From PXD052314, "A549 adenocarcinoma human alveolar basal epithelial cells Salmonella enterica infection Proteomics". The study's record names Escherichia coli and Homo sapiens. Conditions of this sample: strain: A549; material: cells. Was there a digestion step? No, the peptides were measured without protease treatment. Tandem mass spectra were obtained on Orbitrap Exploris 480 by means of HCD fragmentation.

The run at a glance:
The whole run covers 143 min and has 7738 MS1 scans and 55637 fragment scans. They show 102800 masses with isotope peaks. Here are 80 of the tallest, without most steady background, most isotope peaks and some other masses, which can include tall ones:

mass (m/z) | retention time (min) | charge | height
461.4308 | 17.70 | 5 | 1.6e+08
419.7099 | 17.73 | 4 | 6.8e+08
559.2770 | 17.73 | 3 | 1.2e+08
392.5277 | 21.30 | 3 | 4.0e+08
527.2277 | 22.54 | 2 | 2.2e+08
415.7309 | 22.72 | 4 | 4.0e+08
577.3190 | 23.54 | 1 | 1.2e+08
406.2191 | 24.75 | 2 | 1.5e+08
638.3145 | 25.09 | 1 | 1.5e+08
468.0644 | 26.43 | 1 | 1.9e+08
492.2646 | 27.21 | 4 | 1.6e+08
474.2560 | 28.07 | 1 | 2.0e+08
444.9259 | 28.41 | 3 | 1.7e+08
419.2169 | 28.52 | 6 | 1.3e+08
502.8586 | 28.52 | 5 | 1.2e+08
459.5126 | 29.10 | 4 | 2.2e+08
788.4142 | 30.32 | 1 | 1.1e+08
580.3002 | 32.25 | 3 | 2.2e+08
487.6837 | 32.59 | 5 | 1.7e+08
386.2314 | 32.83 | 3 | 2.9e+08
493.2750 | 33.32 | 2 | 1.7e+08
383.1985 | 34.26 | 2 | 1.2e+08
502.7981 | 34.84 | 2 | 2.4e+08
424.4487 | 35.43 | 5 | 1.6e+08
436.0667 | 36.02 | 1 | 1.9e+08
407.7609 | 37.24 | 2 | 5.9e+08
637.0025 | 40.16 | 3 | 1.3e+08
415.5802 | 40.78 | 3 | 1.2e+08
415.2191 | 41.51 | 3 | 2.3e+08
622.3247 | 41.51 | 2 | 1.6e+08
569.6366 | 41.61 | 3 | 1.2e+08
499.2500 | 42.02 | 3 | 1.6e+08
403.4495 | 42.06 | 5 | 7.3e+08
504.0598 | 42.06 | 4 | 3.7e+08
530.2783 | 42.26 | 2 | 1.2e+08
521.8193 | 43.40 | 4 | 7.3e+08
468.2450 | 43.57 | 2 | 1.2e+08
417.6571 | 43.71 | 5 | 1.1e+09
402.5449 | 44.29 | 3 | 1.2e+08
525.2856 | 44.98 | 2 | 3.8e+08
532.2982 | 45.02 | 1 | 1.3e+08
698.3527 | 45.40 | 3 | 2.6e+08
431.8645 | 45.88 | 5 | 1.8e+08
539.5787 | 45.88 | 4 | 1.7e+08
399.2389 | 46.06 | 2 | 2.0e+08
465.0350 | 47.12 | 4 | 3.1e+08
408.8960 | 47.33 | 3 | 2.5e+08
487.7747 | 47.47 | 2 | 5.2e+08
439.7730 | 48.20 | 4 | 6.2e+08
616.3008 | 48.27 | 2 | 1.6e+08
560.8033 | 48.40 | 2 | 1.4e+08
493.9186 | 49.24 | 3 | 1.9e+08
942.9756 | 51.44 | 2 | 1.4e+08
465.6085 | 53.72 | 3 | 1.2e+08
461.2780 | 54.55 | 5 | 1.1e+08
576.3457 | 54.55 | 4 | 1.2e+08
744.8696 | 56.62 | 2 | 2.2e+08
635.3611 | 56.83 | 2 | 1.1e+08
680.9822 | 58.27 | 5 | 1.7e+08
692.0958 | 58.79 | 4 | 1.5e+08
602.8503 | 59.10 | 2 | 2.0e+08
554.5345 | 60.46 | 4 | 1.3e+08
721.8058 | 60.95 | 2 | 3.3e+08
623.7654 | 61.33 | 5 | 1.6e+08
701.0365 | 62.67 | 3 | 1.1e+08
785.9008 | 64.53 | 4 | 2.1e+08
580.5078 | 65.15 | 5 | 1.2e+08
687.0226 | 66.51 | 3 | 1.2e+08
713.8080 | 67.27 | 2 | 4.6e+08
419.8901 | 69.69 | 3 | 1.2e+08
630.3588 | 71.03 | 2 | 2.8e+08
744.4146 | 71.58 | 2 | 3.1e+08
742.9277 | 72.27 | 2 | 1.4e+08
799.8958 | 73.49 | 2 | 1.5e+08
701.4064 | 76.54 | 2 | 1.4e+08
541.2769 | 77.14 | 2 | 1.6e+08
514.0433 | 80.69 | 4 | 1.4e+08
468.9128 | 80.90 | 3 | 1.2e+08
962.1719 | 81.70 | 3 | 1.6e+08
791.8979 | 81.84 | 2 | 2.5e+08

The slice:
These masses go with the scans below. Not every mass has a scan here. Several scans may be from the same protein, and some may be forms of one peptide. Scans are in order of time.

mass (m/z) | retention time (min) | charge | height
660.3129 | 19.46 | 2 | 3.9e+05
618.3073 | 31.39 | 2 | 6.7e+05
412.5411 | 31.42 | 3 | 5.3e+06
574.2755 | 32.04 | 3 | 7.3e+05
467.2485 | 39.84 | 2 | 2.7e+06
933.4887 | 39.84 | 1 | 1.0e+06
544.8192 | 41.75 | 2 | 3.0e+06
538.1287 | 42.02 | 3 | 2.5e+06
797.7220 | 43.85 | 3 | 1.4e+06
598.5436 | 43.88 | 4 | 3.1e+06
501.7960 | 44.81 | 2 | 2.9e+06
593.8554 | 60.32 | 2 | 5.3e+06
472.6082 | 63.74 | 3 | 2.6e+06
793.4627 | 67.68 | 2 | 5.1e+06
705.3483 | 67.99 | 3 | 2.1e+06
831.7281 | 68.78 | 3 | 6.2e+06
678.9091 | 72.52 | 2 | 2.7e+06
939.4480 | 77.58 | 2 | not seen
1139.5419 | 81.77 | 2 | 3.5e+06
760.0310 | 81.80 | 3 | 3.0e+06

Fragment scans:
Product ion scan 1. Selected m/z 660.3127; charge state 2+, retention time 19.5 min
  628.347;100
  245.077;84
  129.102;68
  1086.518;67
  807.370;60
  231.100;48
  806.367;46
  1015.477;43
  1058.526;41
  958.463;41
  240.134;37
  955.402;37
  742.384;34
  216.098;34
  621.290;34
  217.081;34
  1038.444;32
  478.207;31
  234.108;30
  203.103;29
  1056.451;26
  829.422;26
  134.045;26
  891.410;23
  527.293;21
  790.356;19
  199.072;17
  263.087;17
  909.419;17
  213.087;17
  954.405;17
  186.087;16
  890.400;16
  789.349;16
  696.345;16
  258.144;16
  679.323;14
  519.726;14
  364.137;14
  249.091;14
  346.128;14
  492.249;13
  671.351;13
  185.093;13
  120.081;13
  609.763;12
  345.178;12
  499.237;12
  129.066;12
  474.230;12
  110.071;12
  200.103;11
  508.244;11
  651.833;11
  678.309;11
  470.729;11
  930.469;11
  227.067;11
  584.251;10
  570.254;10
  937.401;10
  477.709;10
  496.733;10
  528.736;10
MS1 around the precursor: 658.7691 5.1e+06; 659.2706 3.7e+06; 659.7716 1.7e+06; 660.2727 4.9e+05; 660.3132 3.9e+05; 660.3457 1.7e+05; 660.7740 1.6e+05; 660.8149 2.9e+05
Ranking:
#1 DARAIGSASEGAQS	99%
Protein: Proteasome subunit alpha type-5 (PSMA5, P28066)
Marked peaks: 234.11 [y2], 527.29 [b5], 671.35 [b7], 742.38 [b8], 829.42 [b9], 958.46 [b10], 1015.48 [b11], 508.24 [b11^2+], 1086.52 [b12], 216.10 [y2-H2O], 217.08 [y2-NH3], 470.73 [b10-H2O^2+], 499.24 [b11-H2O^2+], 930.47 [a10], 1058.53 [a12]
Likely interfering peptide: KESFEGQM[Oxidation]TED [z=2] - 134.05 [y1], 258.14 [b2], 263.09 [y2], 345.18 [b3], 364.14 [y3], 492.25 [b4], 621.29 [b5], 678.31 [b6], 806.37 [b7]

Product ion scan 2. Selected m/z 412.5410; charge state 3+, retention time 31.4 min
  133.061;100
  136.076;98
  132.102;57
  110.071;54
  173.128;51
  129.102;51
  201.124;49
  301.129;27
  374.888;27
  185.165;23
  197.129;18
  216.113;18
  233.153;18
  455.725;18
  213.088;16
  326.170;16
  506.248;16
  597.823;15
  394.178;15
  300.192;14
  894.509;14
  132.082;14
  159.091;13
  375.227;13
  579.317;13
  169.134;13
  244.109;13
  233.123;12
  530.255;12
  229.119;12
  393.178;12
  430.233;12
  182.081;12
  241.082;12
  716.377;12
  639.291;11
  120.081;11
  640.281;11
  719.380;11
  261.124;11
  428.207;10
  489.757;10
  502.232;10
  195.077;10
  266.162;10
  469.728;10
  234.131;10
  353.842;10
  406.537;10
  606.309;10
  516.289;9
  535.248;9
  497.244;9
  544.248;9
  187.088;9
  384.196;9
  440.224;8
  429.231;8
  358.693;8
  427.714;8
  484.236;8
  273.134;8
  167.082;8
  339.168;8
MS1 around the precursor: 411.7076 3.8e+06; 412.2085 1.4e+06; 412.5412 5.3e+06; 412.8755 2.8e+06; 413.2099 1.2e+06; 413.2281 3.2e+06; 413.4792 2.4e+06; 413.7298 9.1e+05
Ranking:
#1 QEVYHKSMTL	99%
Protein: Proteasome subunit alpha type-5 (PSMA5, P28066)
Marked peaks: 132.10 [y1], 579.32 [y5], 716.38 [y6], 358.69 [y6^2+], 440.22 [y7^2+], 489.76 [y8^2+], 502.23 [b8^2+], 241.08 [b2-NH3], 339.17 [b3-H2O], 639.29 [b5-H2O], 384.20 [b6-H2O^2+], 427.71 [b7-H2O^2+], 428.21 [b7-NH3^2+], 544.25 [b9-NH3^2+], 406.54 [precursor-H2O^3+], 484.24 [internal HKSM], 110.07 [immonium H], 136.08 [immonium Y]

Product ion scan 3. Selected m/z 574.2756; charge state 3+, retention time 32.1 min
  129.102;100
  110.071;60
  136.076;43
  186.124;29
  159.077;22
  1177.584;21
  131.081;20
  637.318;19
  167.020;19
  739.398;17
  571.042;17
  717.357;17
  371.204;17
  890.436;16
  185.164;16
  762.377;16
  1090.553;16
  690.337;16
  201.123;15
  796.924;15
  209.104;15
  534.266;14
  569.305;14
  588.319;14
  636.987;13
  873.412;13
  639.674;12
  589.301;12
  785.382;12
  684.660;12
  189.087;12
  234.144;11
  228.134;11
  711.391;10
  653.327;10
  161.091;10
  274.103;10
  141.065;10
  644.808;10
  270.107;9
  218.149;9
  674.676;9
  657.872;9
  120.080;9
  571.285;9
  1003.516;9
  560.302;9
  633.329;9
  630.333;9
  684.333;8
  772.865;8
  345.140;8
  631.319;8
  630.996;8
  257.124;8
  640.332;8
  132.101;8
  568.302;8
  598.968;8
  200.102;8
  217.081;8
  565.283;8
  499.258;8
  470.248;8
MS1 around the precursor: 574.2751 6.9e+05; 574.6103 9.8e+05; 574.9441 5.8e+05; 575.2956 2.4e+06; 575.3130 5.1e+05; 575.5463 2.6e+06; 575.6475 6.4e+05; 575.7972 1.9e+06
Ranking:
#1 ASEGAQSSLQEVYHKS	99%
Protein: Proteasome subunit alpha type-5 (PSMA5, P28066)
Marked peaks: 234.14 [y2], 371.20 [y3], 534.27 [y4], 633.33 [y5], 762.38 [y6], 890.44 [y7], 1003.52 [y8], 1090.55 [y9], 1177.58 [y10], 589.30 [y10^2+], 653.33 [y11^2+], 717.36 [y13^2+], 159.08 [b2], 345.14 [b4], 873.41 [y7-NH3], 644.81 [y11-NH3^2+], 772.87 [y14-H2O^2+], 141.07 [b2-H2O], 270.11 [b3-H2O], 131.08 [a2], 257.12 [internal GAQ], 274.10 [internal SEG], 110.07 [immonium H], 136.08 [immonium Y]

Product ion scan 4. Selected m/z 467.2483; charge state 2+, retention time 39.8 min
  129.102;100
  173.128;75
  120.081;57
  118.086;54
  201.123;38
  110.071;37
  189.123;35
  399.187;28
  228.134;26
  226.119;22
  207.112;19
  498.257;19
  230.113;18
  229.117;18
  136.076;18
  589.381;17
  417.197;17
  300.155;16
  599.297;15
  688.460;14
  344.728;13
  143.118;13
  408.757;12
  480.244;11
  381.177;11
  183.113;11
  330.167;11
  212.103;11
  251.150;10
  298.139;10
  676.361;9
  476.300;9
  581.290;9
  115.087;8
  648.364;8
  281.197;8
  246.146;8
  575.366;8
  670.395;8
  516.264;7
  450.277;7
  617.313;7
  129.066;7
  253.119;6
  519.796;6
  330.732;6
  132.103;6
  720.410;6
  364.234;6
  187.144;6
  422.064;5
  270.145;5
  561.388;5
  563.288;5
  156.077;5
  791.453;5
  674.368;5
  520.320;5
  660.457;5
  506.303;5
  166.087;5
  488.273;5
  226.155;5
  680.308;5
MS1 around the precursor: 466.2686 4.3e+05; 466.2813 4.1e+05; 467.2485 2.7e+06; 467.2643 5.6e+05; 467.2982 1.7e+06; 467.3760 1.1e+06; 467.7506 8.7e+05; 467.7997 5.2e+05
Ranking:
#1 TVESVTQAV	99%
Protein: Proteasome subunit alpha type-5 (PSMA5, P28066)
Marked peaks: 118.09 [y1], 189.12 [y2], 201.12 [b2], 330.17 [b3], 417.20 [b4], 516.26 [b5], 617.31 [b6], 300.16 [y3-NH3], 183.11 [b2-H2O], 399.19 [b4-H2O], 498.26 [b5-H2O], 599.30 [b6-H2O], 173.13 [a2], 488.27 [a5]

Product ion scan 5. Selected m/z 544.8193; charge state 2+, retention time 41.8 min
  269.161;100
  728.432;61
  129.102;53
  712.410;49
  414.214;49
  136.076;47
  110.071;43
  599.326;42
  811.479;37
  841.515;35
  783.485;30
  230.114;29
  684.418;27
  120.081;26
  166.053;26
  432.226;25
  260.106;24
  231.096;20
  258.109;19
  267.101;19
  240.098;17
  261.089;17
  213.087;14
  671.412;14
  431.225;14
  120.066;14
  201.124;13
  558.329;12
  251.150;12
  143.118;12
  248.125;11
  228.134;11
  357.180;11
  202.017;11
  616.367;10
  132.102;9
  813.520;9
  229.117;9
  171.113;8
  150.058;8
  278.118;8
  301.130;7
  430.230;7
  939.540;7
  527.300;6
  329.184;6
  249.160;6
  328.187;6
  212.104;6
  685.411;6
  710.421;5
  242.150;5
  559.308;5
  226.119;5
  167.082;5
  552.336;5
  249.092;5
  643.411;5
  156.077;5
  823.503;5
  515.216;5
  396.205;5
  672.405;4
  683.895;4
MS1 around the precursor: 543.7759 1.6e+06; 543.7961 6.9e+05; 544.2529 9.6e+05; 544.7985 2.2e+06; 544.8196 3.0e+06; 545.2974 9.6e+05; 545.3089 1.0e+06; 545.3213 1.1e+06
Ranking:
#1 KLGSTAIGIQT	98%
Protein: Proteasome subunit alpha type-5 (PSMA5, P28066)
Marked peaks: 120.07 [y1], 248.13 [y2], 558.33 [b6], 671.41 [b7], 728.43 [b8], 841.52 [b9], 230.11 [y2-H2O], 231.10 [y2-NH3], 710.42 [b8-H2O], 823.50 [b9-H2O], 643.41 [a7], 813.52 [a9]

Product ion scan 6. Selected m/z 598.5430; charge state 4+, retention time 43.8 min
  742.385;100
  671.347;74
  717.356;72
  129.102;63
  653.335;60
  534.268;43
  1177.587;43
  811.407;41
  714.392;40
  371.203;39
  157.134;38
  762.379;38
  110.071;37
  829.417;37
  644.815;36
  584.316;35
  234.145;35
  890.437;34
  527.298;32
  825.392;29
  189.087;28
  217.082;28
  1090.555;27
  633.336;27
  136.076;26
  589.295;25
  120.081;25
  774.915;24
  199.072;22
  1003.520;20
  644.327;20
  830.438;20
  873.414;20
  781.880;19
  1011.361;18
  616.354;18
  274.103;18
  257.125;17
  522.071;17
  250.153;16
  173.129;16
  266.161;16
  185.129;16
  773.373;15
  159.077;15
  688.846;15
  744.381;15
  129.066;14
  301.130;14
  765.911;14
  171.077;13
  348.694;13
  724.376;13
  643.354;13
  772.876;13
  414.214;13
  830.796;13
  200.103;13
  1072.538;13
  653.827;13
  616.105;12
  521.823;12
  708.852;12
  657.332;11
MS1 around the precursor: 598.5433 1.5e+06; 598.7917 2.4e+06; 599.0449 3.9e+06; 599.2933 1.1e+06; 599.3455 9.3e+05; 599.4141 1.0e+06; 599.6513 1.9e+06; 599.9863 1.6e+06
Relative to scan 3, the neutral mass is about 670.34 Da heavier. The peaks in common include scan 3's y5, y6, y7, y8, y9, y10, y10^2+ and y13^2+. Shifted by that mass: that scan's b2 to 829.42 (b9 here).
Ranking:
#1 DARAIGSASEGAQSSLQEVYHKS	99%
Protein: Proteasome subunit alpha type-5 (PSMA5, P28066)
Marked peaks: 234.15 [y2], 371.20 [y3], 534.27 [y4], 633.34 [y5], 762.38 [y6], 890.44 [y7], 1003.52 [y8], 1090.56 [y9], 1177.59 [y10], 589.30 [y10^2+], 688.85 [y12^2+], 717.36 [y13^2+], 781.88 [y14^2+], 825.39 [y15^2+], 414.21 [b4], 527.30 [b5], 584.32 [b6], 671.35 [b7], 742.39 [b8], 829.42 [b9], 873.41 [y7-NH3], 1072.54 [y9-H2O], 644.33 [y11-H2O^2+], 644.82 [y11-NH3^2+], 772.88 [y14-H2O^2+], 724.38 [b8-H2O], 811.41 [b9-H2O], 159.08 [a2], 643.35 [a7], 714.39 [a8], 129.07 [internal GA], 157.13 [internal AI-CO], 185.13 [internal AI], 189.09 [internal SE-CO], 199.07 [internal SE-H2O], 200.10 [internal AQ], 217.08 [internal SE], 257.13 [internal GAQ], 266.16 [internal HK], 274.10 [internal SEG], 301.13 [internal YH], 110.07 [immonium H], 136.08 [immonium Y], 773.37 [y14-H2O^2+ isotope]

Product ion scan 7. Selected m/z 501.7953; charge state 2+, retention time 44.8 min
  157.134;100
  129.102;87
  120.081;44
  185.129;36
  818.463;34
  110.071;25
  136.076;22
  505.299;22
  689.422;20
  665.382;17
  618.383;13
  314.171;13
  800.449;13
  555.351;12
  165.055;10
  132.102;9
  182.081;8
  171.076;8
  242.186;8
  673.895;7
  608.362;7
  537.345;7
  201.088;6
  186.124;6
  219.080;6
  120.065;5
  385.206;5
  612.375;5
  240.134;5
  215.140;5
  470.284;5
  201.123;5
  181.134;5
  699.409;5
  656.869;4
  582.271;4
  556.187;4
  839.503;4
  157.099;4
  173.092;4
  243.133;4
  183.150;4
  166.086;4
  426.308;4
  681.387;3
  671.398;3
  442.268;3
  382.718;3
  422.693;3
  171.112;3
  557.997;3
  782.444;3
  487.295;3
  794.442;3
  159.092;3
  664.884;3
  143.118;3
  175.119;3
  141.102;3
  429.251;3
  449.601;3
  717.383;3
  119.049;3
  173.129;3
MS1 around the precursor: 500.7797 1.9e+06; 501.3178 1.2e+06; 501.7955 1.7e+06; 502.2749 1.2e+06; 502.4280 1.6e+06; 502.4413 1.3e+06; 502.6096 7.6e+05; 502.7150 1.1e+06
Ranking:
#1 AIEAIKLGST	70%
#2 EAIKLGSTAI	20%
More than one peptide fits the precursor and some of the fragments.
Protein: Proteasome subunit alpha type-5 (PSMA5, P28066), if the peptide is right
Marked peaks (best match): 120.07 [y1], 505.30 [y5], 618.38 [y6], 689.42 [y7], 818.46 [y8], 185.13 [b2], 314.17 [b3], 385.21 [b4], 442.27 [b9^2+], 800.45 [y8-H2O], 157.13 [a2], 426.31 [internal AIKL]

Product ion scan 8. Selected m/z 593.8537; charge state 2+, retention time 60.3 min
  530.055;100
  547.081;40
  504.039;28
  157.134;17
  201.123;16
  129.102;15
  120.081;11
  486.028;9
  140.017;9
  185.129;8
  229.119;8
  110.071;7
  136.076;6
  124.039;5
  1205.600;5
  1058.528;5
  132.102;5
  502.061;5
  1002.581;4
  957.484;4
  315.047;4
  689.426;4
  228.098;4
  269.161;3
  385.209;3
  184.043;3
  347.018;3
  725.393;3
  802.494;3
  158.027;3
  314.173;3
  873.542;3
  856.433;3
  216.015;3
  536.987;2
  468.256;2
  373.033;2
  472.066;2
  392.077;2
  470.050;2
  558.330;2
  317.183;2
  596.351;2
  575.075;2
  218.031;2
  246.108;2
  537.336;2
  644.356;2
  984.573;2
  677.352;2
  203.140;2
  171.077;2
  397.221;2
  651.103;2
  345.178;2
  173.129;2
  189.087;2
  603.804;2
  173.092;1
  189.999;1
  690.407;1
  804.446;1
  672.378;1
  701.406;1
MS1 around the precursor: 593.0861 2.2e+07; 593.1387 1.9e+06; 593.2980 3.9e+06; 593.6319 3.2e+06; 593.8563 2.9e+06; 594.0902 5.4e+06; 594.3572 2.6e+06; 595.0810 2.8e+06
Ranking:
#1 AIEAIKLGSTAI	90%
Protein: Proteasome subunit alpha type-5 (PSMA5, P28066)
Marked peaks: 132.10 [y1], 203.14 [y2], 689.43 [y7], 873.54 [y9], 1002.58 [y10], 185.13 [b2], 314.17 [b3], 385.21 [b4], 984.57 [b10], 157.13 [a2]
Likely interfering peptide: VESTGVFTTMEKAGAHL [z=3] - 229.12 [b2], 269.16 [y2], 397.22 [y4], 468.26 [y5], 596.35 [y6], 725.39 [y7], 856.43 [y8], 957.48 [y9], 1058.53 [y10], 1205.60 [y11]

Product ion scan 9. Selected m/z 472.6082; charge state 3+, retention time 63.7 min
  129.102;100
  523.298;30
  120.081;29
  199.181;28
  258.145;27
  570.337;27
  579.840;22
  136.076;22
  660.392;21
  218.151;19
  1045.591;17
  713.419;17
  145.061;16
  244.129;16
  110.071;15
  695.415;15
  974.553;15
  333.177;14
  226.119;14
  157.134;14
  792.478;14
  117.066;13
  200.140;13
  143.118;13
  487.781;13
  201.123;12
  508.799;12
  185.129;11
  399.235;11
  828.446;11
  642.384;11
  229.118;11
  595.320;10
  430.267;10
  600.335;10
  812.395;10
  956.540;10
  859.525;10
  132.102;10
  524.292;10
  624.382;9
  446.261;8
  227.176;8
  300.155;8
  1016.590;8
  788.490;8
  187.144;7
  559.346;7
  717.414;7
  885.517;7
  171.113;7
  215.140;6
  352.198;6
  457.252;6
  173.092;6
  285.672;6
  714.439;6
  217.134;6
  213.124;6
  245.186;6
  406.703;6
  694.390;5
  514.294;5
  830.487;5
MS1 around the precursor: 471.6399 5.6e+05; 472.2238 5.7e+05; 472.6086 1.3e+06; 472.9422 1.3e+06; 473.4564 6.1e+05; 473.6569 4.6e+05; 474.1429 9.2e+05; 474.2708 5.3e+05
Ranking:
#1 SGLIADAKTLIDKA	99%
Protein: Proteasome subunit alpha type-5 (PSMA5, P28066)
Marked peaks: 218.15 [y2], 333.18 [y3], 446.26 [y4], 559.35 [y5], 660.39 [y6], 788.49 [y7], 859.53 [y8], 430.27 [y8^2+], 974.55 [y9], 487.78 [y9^2+], 1045.59 [y10], 523.30 [y10^2+], 579.84 [y11^2+], 145.06 [b2], 258.15 [b3], 200.14 [y2-H2O], 201.12 [y2-NH3], 642.38 [y6-H2O], 956.54 [y9-H2O], 514.29 [y10-H2O^2+], 117.07 [a2], 300.16 [internal IAD]

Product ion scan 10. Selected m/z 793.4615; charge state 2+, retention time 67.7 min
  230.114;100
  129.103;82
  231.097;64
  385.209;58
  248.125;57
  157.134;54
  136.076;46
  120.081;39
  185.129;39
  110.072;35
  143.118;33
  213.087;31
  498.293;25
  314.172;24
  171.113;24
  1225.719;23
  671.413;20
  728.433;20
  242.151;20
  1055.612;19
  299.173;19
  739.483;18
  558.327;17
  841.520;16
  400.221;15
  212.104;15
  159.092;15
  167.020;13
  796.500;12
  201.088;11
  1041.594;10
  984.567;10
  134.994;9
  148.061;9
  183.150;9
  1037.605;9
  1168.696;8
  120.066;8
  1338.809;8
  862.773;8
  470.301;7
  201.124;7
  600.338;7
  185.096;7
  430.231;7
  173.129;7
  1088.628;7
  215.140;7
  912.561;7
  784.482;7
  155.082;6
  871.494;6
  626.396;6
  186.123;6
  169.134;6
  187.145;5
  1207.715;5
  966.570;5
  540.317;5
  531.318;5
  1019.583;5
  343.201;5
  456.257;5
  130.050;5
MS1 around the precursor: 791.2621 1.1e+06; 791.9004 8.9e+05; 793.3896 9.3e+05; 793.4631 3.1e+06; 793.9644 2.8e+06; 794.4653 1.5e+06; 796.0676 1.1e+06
Compared with scan 8, this peptide measures about 399.22 Da heavier. The peaks in common include that scan's b2, b3, b4 and b10. Moved by the same mass: scan 8's y1 to 531.32 (y5 here), y7 to 1088.63 (y11 here).
Ranking:
#1 AIEAIKLGSTAIGIQT	99%
Protein: Proteasome subunit alpha type-5 (PSMA5, P28066)
Marked peaks: 120.07 [y1], 248.13 [y2], 531.32 [y5], 1088.63 [y11], 185.13 [b2], 314.17 [b3], 385.21 [b4], 498.29 [b5], 796.50 [b8], 984.57 [b10], 1055.61 [b11], 1168.70 [b12], 1225.72 [b13], 1338.81 [b14], 230.11 [y2-H2O], 231.10 [y2-NH3], 343.20 [y3-H2O], 400.22 [y4-H2O], 966.57 [b10-H2O], 1037.61 [b11-H2O], 1207.72 [b13-H2O], 157.13 [a2], 470.30 [a5], 143.12 [internal LG-CO], 171.11 [internal LG], 201.09 [internal EA], 242.15 [internal IQ], 299.17 [internal GIQ]

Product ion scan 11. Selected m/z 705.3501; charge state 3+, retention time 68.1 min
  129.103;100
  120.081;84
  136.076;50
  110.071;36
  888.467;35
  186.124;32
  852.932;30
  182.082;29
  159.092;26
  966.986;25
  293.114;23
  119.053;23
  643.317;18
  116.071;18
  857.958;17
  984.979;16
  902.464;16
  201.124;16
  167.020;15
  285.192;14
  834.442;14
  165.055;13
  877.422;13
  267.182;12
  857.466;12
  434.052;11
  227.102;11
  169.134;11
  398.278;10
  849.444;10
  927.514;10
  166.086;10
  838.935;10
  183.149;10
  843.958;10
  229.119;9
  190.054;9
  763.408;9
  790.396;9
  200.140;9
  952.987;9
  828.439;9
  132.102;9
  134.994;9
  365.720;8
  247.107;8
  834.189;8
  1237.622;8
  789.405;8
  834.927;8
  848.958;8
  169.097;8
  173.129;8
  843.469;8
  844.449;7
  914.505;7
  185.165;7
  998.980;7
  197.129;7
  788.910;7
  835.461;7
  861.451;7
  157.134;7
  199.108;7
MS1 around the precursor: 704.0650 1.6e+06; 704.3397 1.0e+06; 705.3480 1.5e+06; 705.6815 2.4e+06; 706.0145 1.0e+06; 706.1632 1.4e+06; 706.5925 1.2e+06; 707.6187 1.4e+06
Ranking:
#1 DRGVNTFSPEGRLFQVEY	90%
Protein: Proteasome subunit alpha type-5 (PSMA5, P28066)
Marked peaks: 182.08 [y1], 1237.62 [y10], 643.32 [b6], 790.40 [b7], 877.42 [b8], 788.91 [b14^2+], 852.93 [b15^2+], 902.46 [b16^2+], 966.99 [b17^2+], 293.11 [y2-H2O], 120.08 [immonium F], 136.08 [immonium Y], 789.41 [b14^2+ isotope]

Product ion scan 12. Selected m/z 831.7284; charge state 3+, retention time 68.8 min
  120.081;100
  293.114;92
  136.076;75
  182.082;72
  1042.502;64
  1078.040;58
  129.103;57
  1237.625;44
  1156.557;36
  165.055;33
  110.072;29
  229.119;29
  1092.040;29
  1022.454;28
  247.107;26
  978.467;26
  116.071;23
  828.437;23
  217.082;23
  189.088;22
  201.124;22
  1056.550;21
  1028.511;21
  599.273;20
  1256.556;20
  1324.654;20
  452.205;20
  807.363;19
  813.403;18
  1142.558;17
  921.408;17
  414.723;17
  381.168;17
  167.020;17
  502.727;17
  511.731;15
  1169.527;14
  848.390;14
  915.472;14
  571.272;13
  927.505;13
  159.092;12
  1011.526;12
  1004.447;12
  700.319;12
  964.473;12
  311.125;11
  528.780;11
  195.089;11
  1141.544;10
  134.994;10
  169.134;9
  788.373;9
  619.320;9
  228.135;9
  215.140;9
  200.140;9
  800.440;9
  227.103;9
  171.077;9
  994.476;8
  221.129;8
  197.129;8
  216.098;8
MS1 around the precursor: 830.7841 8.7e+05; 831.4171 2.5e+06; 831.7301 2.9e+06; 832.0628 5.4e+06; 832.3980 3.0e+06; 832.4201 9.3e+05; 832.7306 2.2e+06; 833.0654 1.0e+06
Relative to scan 11, the neutral mass is about 379.13 Da heavier. The peaks in common include that scan's y1 and y10. Moved by the same mass, divided by the ion's charge: scan 11's b6 to 1022.45 (b9 here), b7 to 1169.53 (b10 here), b8 to 1256.56 (b11 here), b14^2+ to 978.47 (b17^2+ here), b15^2+ to 1042.50 (b18^2+ here).
Ranking:
#1 SEYDRGVNTFSPEGRLFQVEY	99%
Protein: Proteasome subunit alpha type-5 (PSMA5, P28066)
Marked peaks: 182.08 [y1], 311.13 [y2], 1011.53 [y8], 1237.63 [y10], 619.32 [y10^2+], 1324.65 [y11], 217.08 [b2], 807.36 [b7], 921.41 [b8], 1022.45 [b9], 511.73 [b9^2+], 1169.53 [b10], 1256.56 [b11], 848.39 [b15^2+], 978.47 [b17^2+], 1042.50 [b18^2+], 1092.04 [b19^2+], 1156.56 [b20^2+], 293.11 [y2-H2O], 452.21 [b8-H2O^2+], 1004.45 [b9-H2O], 502.73 [b9-H2O^2+], 189.09 [a2], 200.14 [internal QV-CO], 201.12 [internal VE-CO], 216.10 [internal NT], 227.10 [internal PE], 228.14 [internal QV], 229.12 [internal VE], 120.08 [immonium F], 136.08 [immonium Y]

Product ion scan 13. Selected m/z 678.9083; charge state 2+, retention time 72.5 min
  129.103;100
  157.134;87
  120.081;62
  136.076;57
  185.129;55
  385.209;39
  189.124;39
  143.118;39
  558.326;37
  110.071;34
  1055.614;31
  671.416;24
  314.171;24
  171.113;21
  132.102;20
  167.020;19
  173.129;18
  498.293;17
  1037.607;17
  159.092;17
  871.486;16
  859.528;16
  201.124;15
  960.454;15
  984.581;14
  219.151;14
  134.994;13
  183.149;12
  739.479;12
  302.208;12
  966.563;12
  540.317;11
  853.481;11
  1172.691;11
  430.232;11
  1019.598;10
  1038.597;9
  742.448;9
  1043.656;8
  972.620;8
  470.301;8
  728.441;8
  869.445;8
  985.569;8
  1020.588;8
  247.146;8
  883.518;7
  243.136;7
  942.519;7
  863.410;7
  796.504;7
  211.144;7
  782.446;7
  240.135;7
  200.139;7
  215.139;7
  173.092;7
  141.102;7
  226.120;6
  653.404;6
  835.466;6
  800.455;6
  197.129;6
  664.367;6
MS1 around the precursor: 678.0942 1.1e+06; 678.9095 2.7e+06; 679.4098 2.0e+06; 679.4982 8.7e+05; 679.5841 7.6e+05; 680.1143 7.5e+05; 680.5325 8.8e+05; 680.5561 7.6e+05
Relative to scan 8, this peptide measures about 170.11 Da heavier. Shared peaks include that scan's b2, b3, b4, b10 and y1. Shifted by that mass: scan 8's y7 to 859.53 (y9 here), y9 to 1043.66 (y11 here), y10 to 1172.69 (y12 here).
Ranking:
#1 AIEAIKLGSTAIGI	99%
Protein: Proteasome subunit alpha type-5 (PSMA5, P28066)
Marked peaks: 132.10 [y1], 189.12 [y2], 302.21 [y3], 859.53 [y9], 972.62 [y10], 1043.66 [y11], 1172.69 [y12], 185.13 [b2], 314.17 [b3], 385.21 [b4], 498.29 [b5], 739.48 [b7], 796.50 [b8], 883.52 [b9], 984.58 [b10], 1055.61 [b11], 171.11 [y2-H2O], 966.56 [b10-H2O], 1037.61 [b11-H2O], 1038.60 [b11-NH3], 157.13 [a2], 470.30 [a5]

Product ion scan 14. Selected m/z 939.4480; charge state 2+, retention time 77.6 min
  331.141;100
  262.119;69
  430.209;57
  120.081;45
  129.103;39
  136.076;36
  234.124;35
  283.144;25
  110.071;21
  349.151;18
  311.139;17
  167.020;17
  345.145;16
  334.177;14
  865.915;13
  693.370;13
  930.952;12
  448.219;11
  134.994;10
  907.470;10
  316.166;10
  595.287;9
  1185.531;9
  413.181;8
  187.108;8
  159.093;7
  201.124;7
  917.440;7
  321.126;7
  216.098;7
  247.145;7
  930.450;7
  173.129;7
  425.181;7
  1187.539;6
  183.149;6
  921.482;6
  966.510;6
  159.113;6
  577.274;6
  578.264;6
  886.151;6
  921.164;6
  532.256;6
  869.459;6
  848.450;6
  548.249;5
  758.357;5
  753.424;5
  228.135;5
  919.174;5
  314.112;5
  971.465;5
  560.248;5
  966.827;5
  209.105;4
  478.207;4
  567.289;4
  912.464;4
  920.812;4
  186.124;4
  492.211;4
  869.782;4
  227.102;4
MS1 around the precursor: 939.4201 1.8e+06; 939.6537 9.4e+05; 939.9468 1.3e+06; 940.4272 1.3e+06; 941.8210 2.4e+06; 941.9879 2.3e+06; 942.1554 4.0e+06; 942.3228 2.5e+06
Ranking:
#1 [Acetyl]-MFLTRSEYDRGVNTF	90%
Protein: Proteasome subunit alpha type-5 (PSMA5, P28066)
Marked peaks: 693.37 [y6], 971.47 [y8], 1187.54 [y10], 321.13 [b2], 1185.53 [b9], 930.45 [precursor-H2O^2+], 120.08 [immonium F], 136.08 [immonium Y], 930.95 [precursor-H2O^2+ isotope]

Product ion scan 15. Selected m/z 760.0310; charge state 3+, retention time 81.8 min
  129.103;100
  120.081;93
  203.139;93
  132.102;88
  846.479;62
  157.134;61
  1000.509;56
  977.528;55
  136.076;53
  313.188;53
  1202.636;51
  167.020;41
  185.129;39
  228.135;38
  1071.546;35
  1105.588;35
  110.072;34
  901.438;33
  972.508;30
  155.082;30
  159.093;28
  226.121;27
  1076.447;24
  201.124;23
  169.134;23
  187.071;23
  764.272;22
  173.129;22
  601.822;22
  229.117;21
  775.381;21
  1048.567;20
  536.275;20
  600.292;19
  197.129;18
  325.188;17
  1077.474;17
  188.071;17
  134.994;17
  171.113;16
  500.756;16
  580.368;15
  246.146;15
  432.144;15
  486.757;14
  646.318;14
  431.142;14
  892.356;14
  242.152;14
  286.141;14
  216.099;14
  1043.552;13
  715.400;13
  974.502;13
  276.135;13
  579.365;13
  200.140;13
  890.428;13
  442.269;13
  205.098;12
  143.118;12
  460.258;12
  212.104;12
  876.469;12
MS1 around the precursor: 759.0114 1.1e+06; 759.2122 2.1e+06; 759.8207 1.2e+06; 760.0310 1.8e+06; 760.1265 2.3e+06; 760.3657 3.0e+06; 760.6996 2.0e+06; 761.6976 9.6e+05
Ranking:
#1 ALQFGEEDADPGAMSRPFGVAL	99%
Protein: Proteasome subunit alpha type-5 (PSMA5, P28066)
Marked peaks: 132.10 [y1], 203.14 [y2], 846.48 [y8], 977.53 [y9], 1048.57 [y10], 1105.59 [y11], 1202.64 [y12], 601.82 [y12^2+], 185.13 [b2], 313.19 [b3], 460.26 [b4], 646.32 [b6], 1076.45 [b10], 157.13 [a2], 226.12 [internal PGA], 228.14 [internal GVA], 431.14 [internal GEED], 600.29 [internal PGAMSR], 120.08 [immonium F]

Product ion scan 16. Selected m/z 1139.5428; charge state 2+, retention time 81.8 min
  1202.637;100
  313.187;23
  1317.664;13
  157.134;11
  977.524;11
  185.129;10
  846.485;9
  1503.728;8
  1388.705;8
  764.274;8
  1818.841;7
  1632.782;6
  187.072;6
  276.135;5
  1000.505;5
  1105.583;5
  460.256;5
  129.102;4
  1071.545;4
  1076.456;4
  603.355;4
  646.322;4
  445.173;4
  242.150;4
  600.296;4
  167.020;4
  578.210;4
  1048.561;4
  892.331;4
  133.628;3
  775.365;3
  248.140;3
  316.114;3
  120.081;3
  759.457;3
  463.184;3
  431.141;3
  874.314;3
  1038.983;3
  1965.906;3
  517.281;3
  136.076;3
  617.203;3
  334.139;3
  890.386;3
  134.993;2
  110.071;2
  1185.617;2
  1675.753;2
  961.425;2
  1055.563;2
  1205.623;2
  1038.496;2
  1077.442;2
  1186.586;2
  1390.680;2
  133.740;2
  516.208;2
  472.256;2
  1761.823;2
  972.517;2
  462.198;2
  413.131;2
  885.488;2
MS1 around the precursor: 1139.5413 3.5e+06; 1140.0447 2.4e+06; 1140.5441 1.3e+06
Same neutral mass as scan 15, in a different charge state and at about the same time. The peaks in common include scan 15's b4, b6, b10, y8, y9, y10, y11 and y12.
Ranking:
#1 ALQFGEEDADPGAMSRPFGVAL	99%
Protein: Proteasome subunit alpha type-5 (PSMA5, P28066)
Marked peaks: 603.36 [y6], 759.46 [y7], 846.49 [y8], 977.52 [y9], 1048.56 [y10], 1105.58 [y11], 1202.64 [y12], 1317.66 [y13], 1388.71 [y14], 1503.73 [y15], 1632.78 [y16], 1761.82 [y17], 1818.84 [y18], 1965.91 [y19], 185.13 [b2], 313.19 [b3], 460.26 [b4], 517.28 [b5], 646.32 [b6], 775.37 [b7], 890.39 [b8], 961.43 [b9], 1076.46 [b10], 1675.75 [b16], 1185.62 [y12-NH3], 1038.98 [y20-NH3^2+], 157.13 [a2], 187.07 [internal GE], 242.15 [internal LQ], 248.14 [internal QF-CO], 276.14 [internal QF], 316.11 [internal GEE], 334.14 [internal FGE], 431.14 [internal GEED], 462.20 [internal QFGE], 463.18 [internal FGEE], 472.26 [internal PFGVA], 600.30 [internal PGAMSR], 120.08 [immonium F]

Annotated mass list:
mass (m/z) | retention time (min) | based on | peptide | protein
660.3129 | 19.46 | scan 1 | DARAIGSASEGAQS | PSMA5
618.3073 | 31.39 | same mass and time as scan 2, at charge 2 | QEVYHKSMTL | PSMA5
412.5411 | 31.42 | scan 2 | QEVYHKSMTL | PSMA5
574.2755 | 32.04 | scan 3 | ASEGAQSSLQEVYHKS | PSMA5
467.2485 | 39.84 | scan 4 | TVESVTQAV | PSMA5
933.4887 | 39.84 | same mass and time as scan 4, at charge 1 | TVESVTQAV | PSMA5
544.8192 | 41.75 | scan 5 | KLGSTAIGIQT | PSMA5
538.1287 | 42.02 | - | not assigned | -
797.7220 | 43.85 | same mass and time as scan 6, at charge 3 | DARAIGSASEGAQSSLQEVYHKS | PSMA5
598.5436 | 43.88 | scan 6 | DARAIGSASEGAQSSLQEVYHKS | PSMA5
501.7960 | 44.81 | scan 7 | AIEAIKLGST (uncertain) | PSMA5, if the peptide is right
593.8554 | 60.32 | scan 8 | AIEAIKLGSTAI | PSMA5
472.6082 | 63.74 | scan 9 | SGLIADAKTLIDKA | PSMA5
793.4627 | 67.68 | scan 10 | AIEAIKLGSTAIGIQT | PSMA5
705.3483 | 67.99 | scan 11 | DRGVNTFSPEGRLFQVEY | PSMA5
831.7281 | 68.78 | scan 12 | SEYDRGVNTFSPEGRLFQVEY | PSMA5
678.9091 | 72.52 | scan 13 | AIEAIKLGSTAIGI | PSMA5
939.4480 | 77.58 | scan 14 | [Acetyl]-MFLTRSEYDRGVNTF | PSMA5
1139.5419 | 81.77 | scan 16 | ALQFGEEDADPGAMSRPFGVAL | PSMA5
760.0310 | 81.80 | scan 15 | ALQFGEEDADPGAMSRPFGVAL | PSMA5

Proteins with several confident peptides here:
- Scans 1, 2, 3, 4, 5, 6, 8, 9, 10, 11, 12, 13, 14, 15 and 16: 14 peptides of Proteasome subunit alpha type-5 (PSMA5, P28066). These scans cover residues 1-42, 79-92, 108-116, 120-141 and 166-191 of its 241 residues. Scan 7 may belong here too.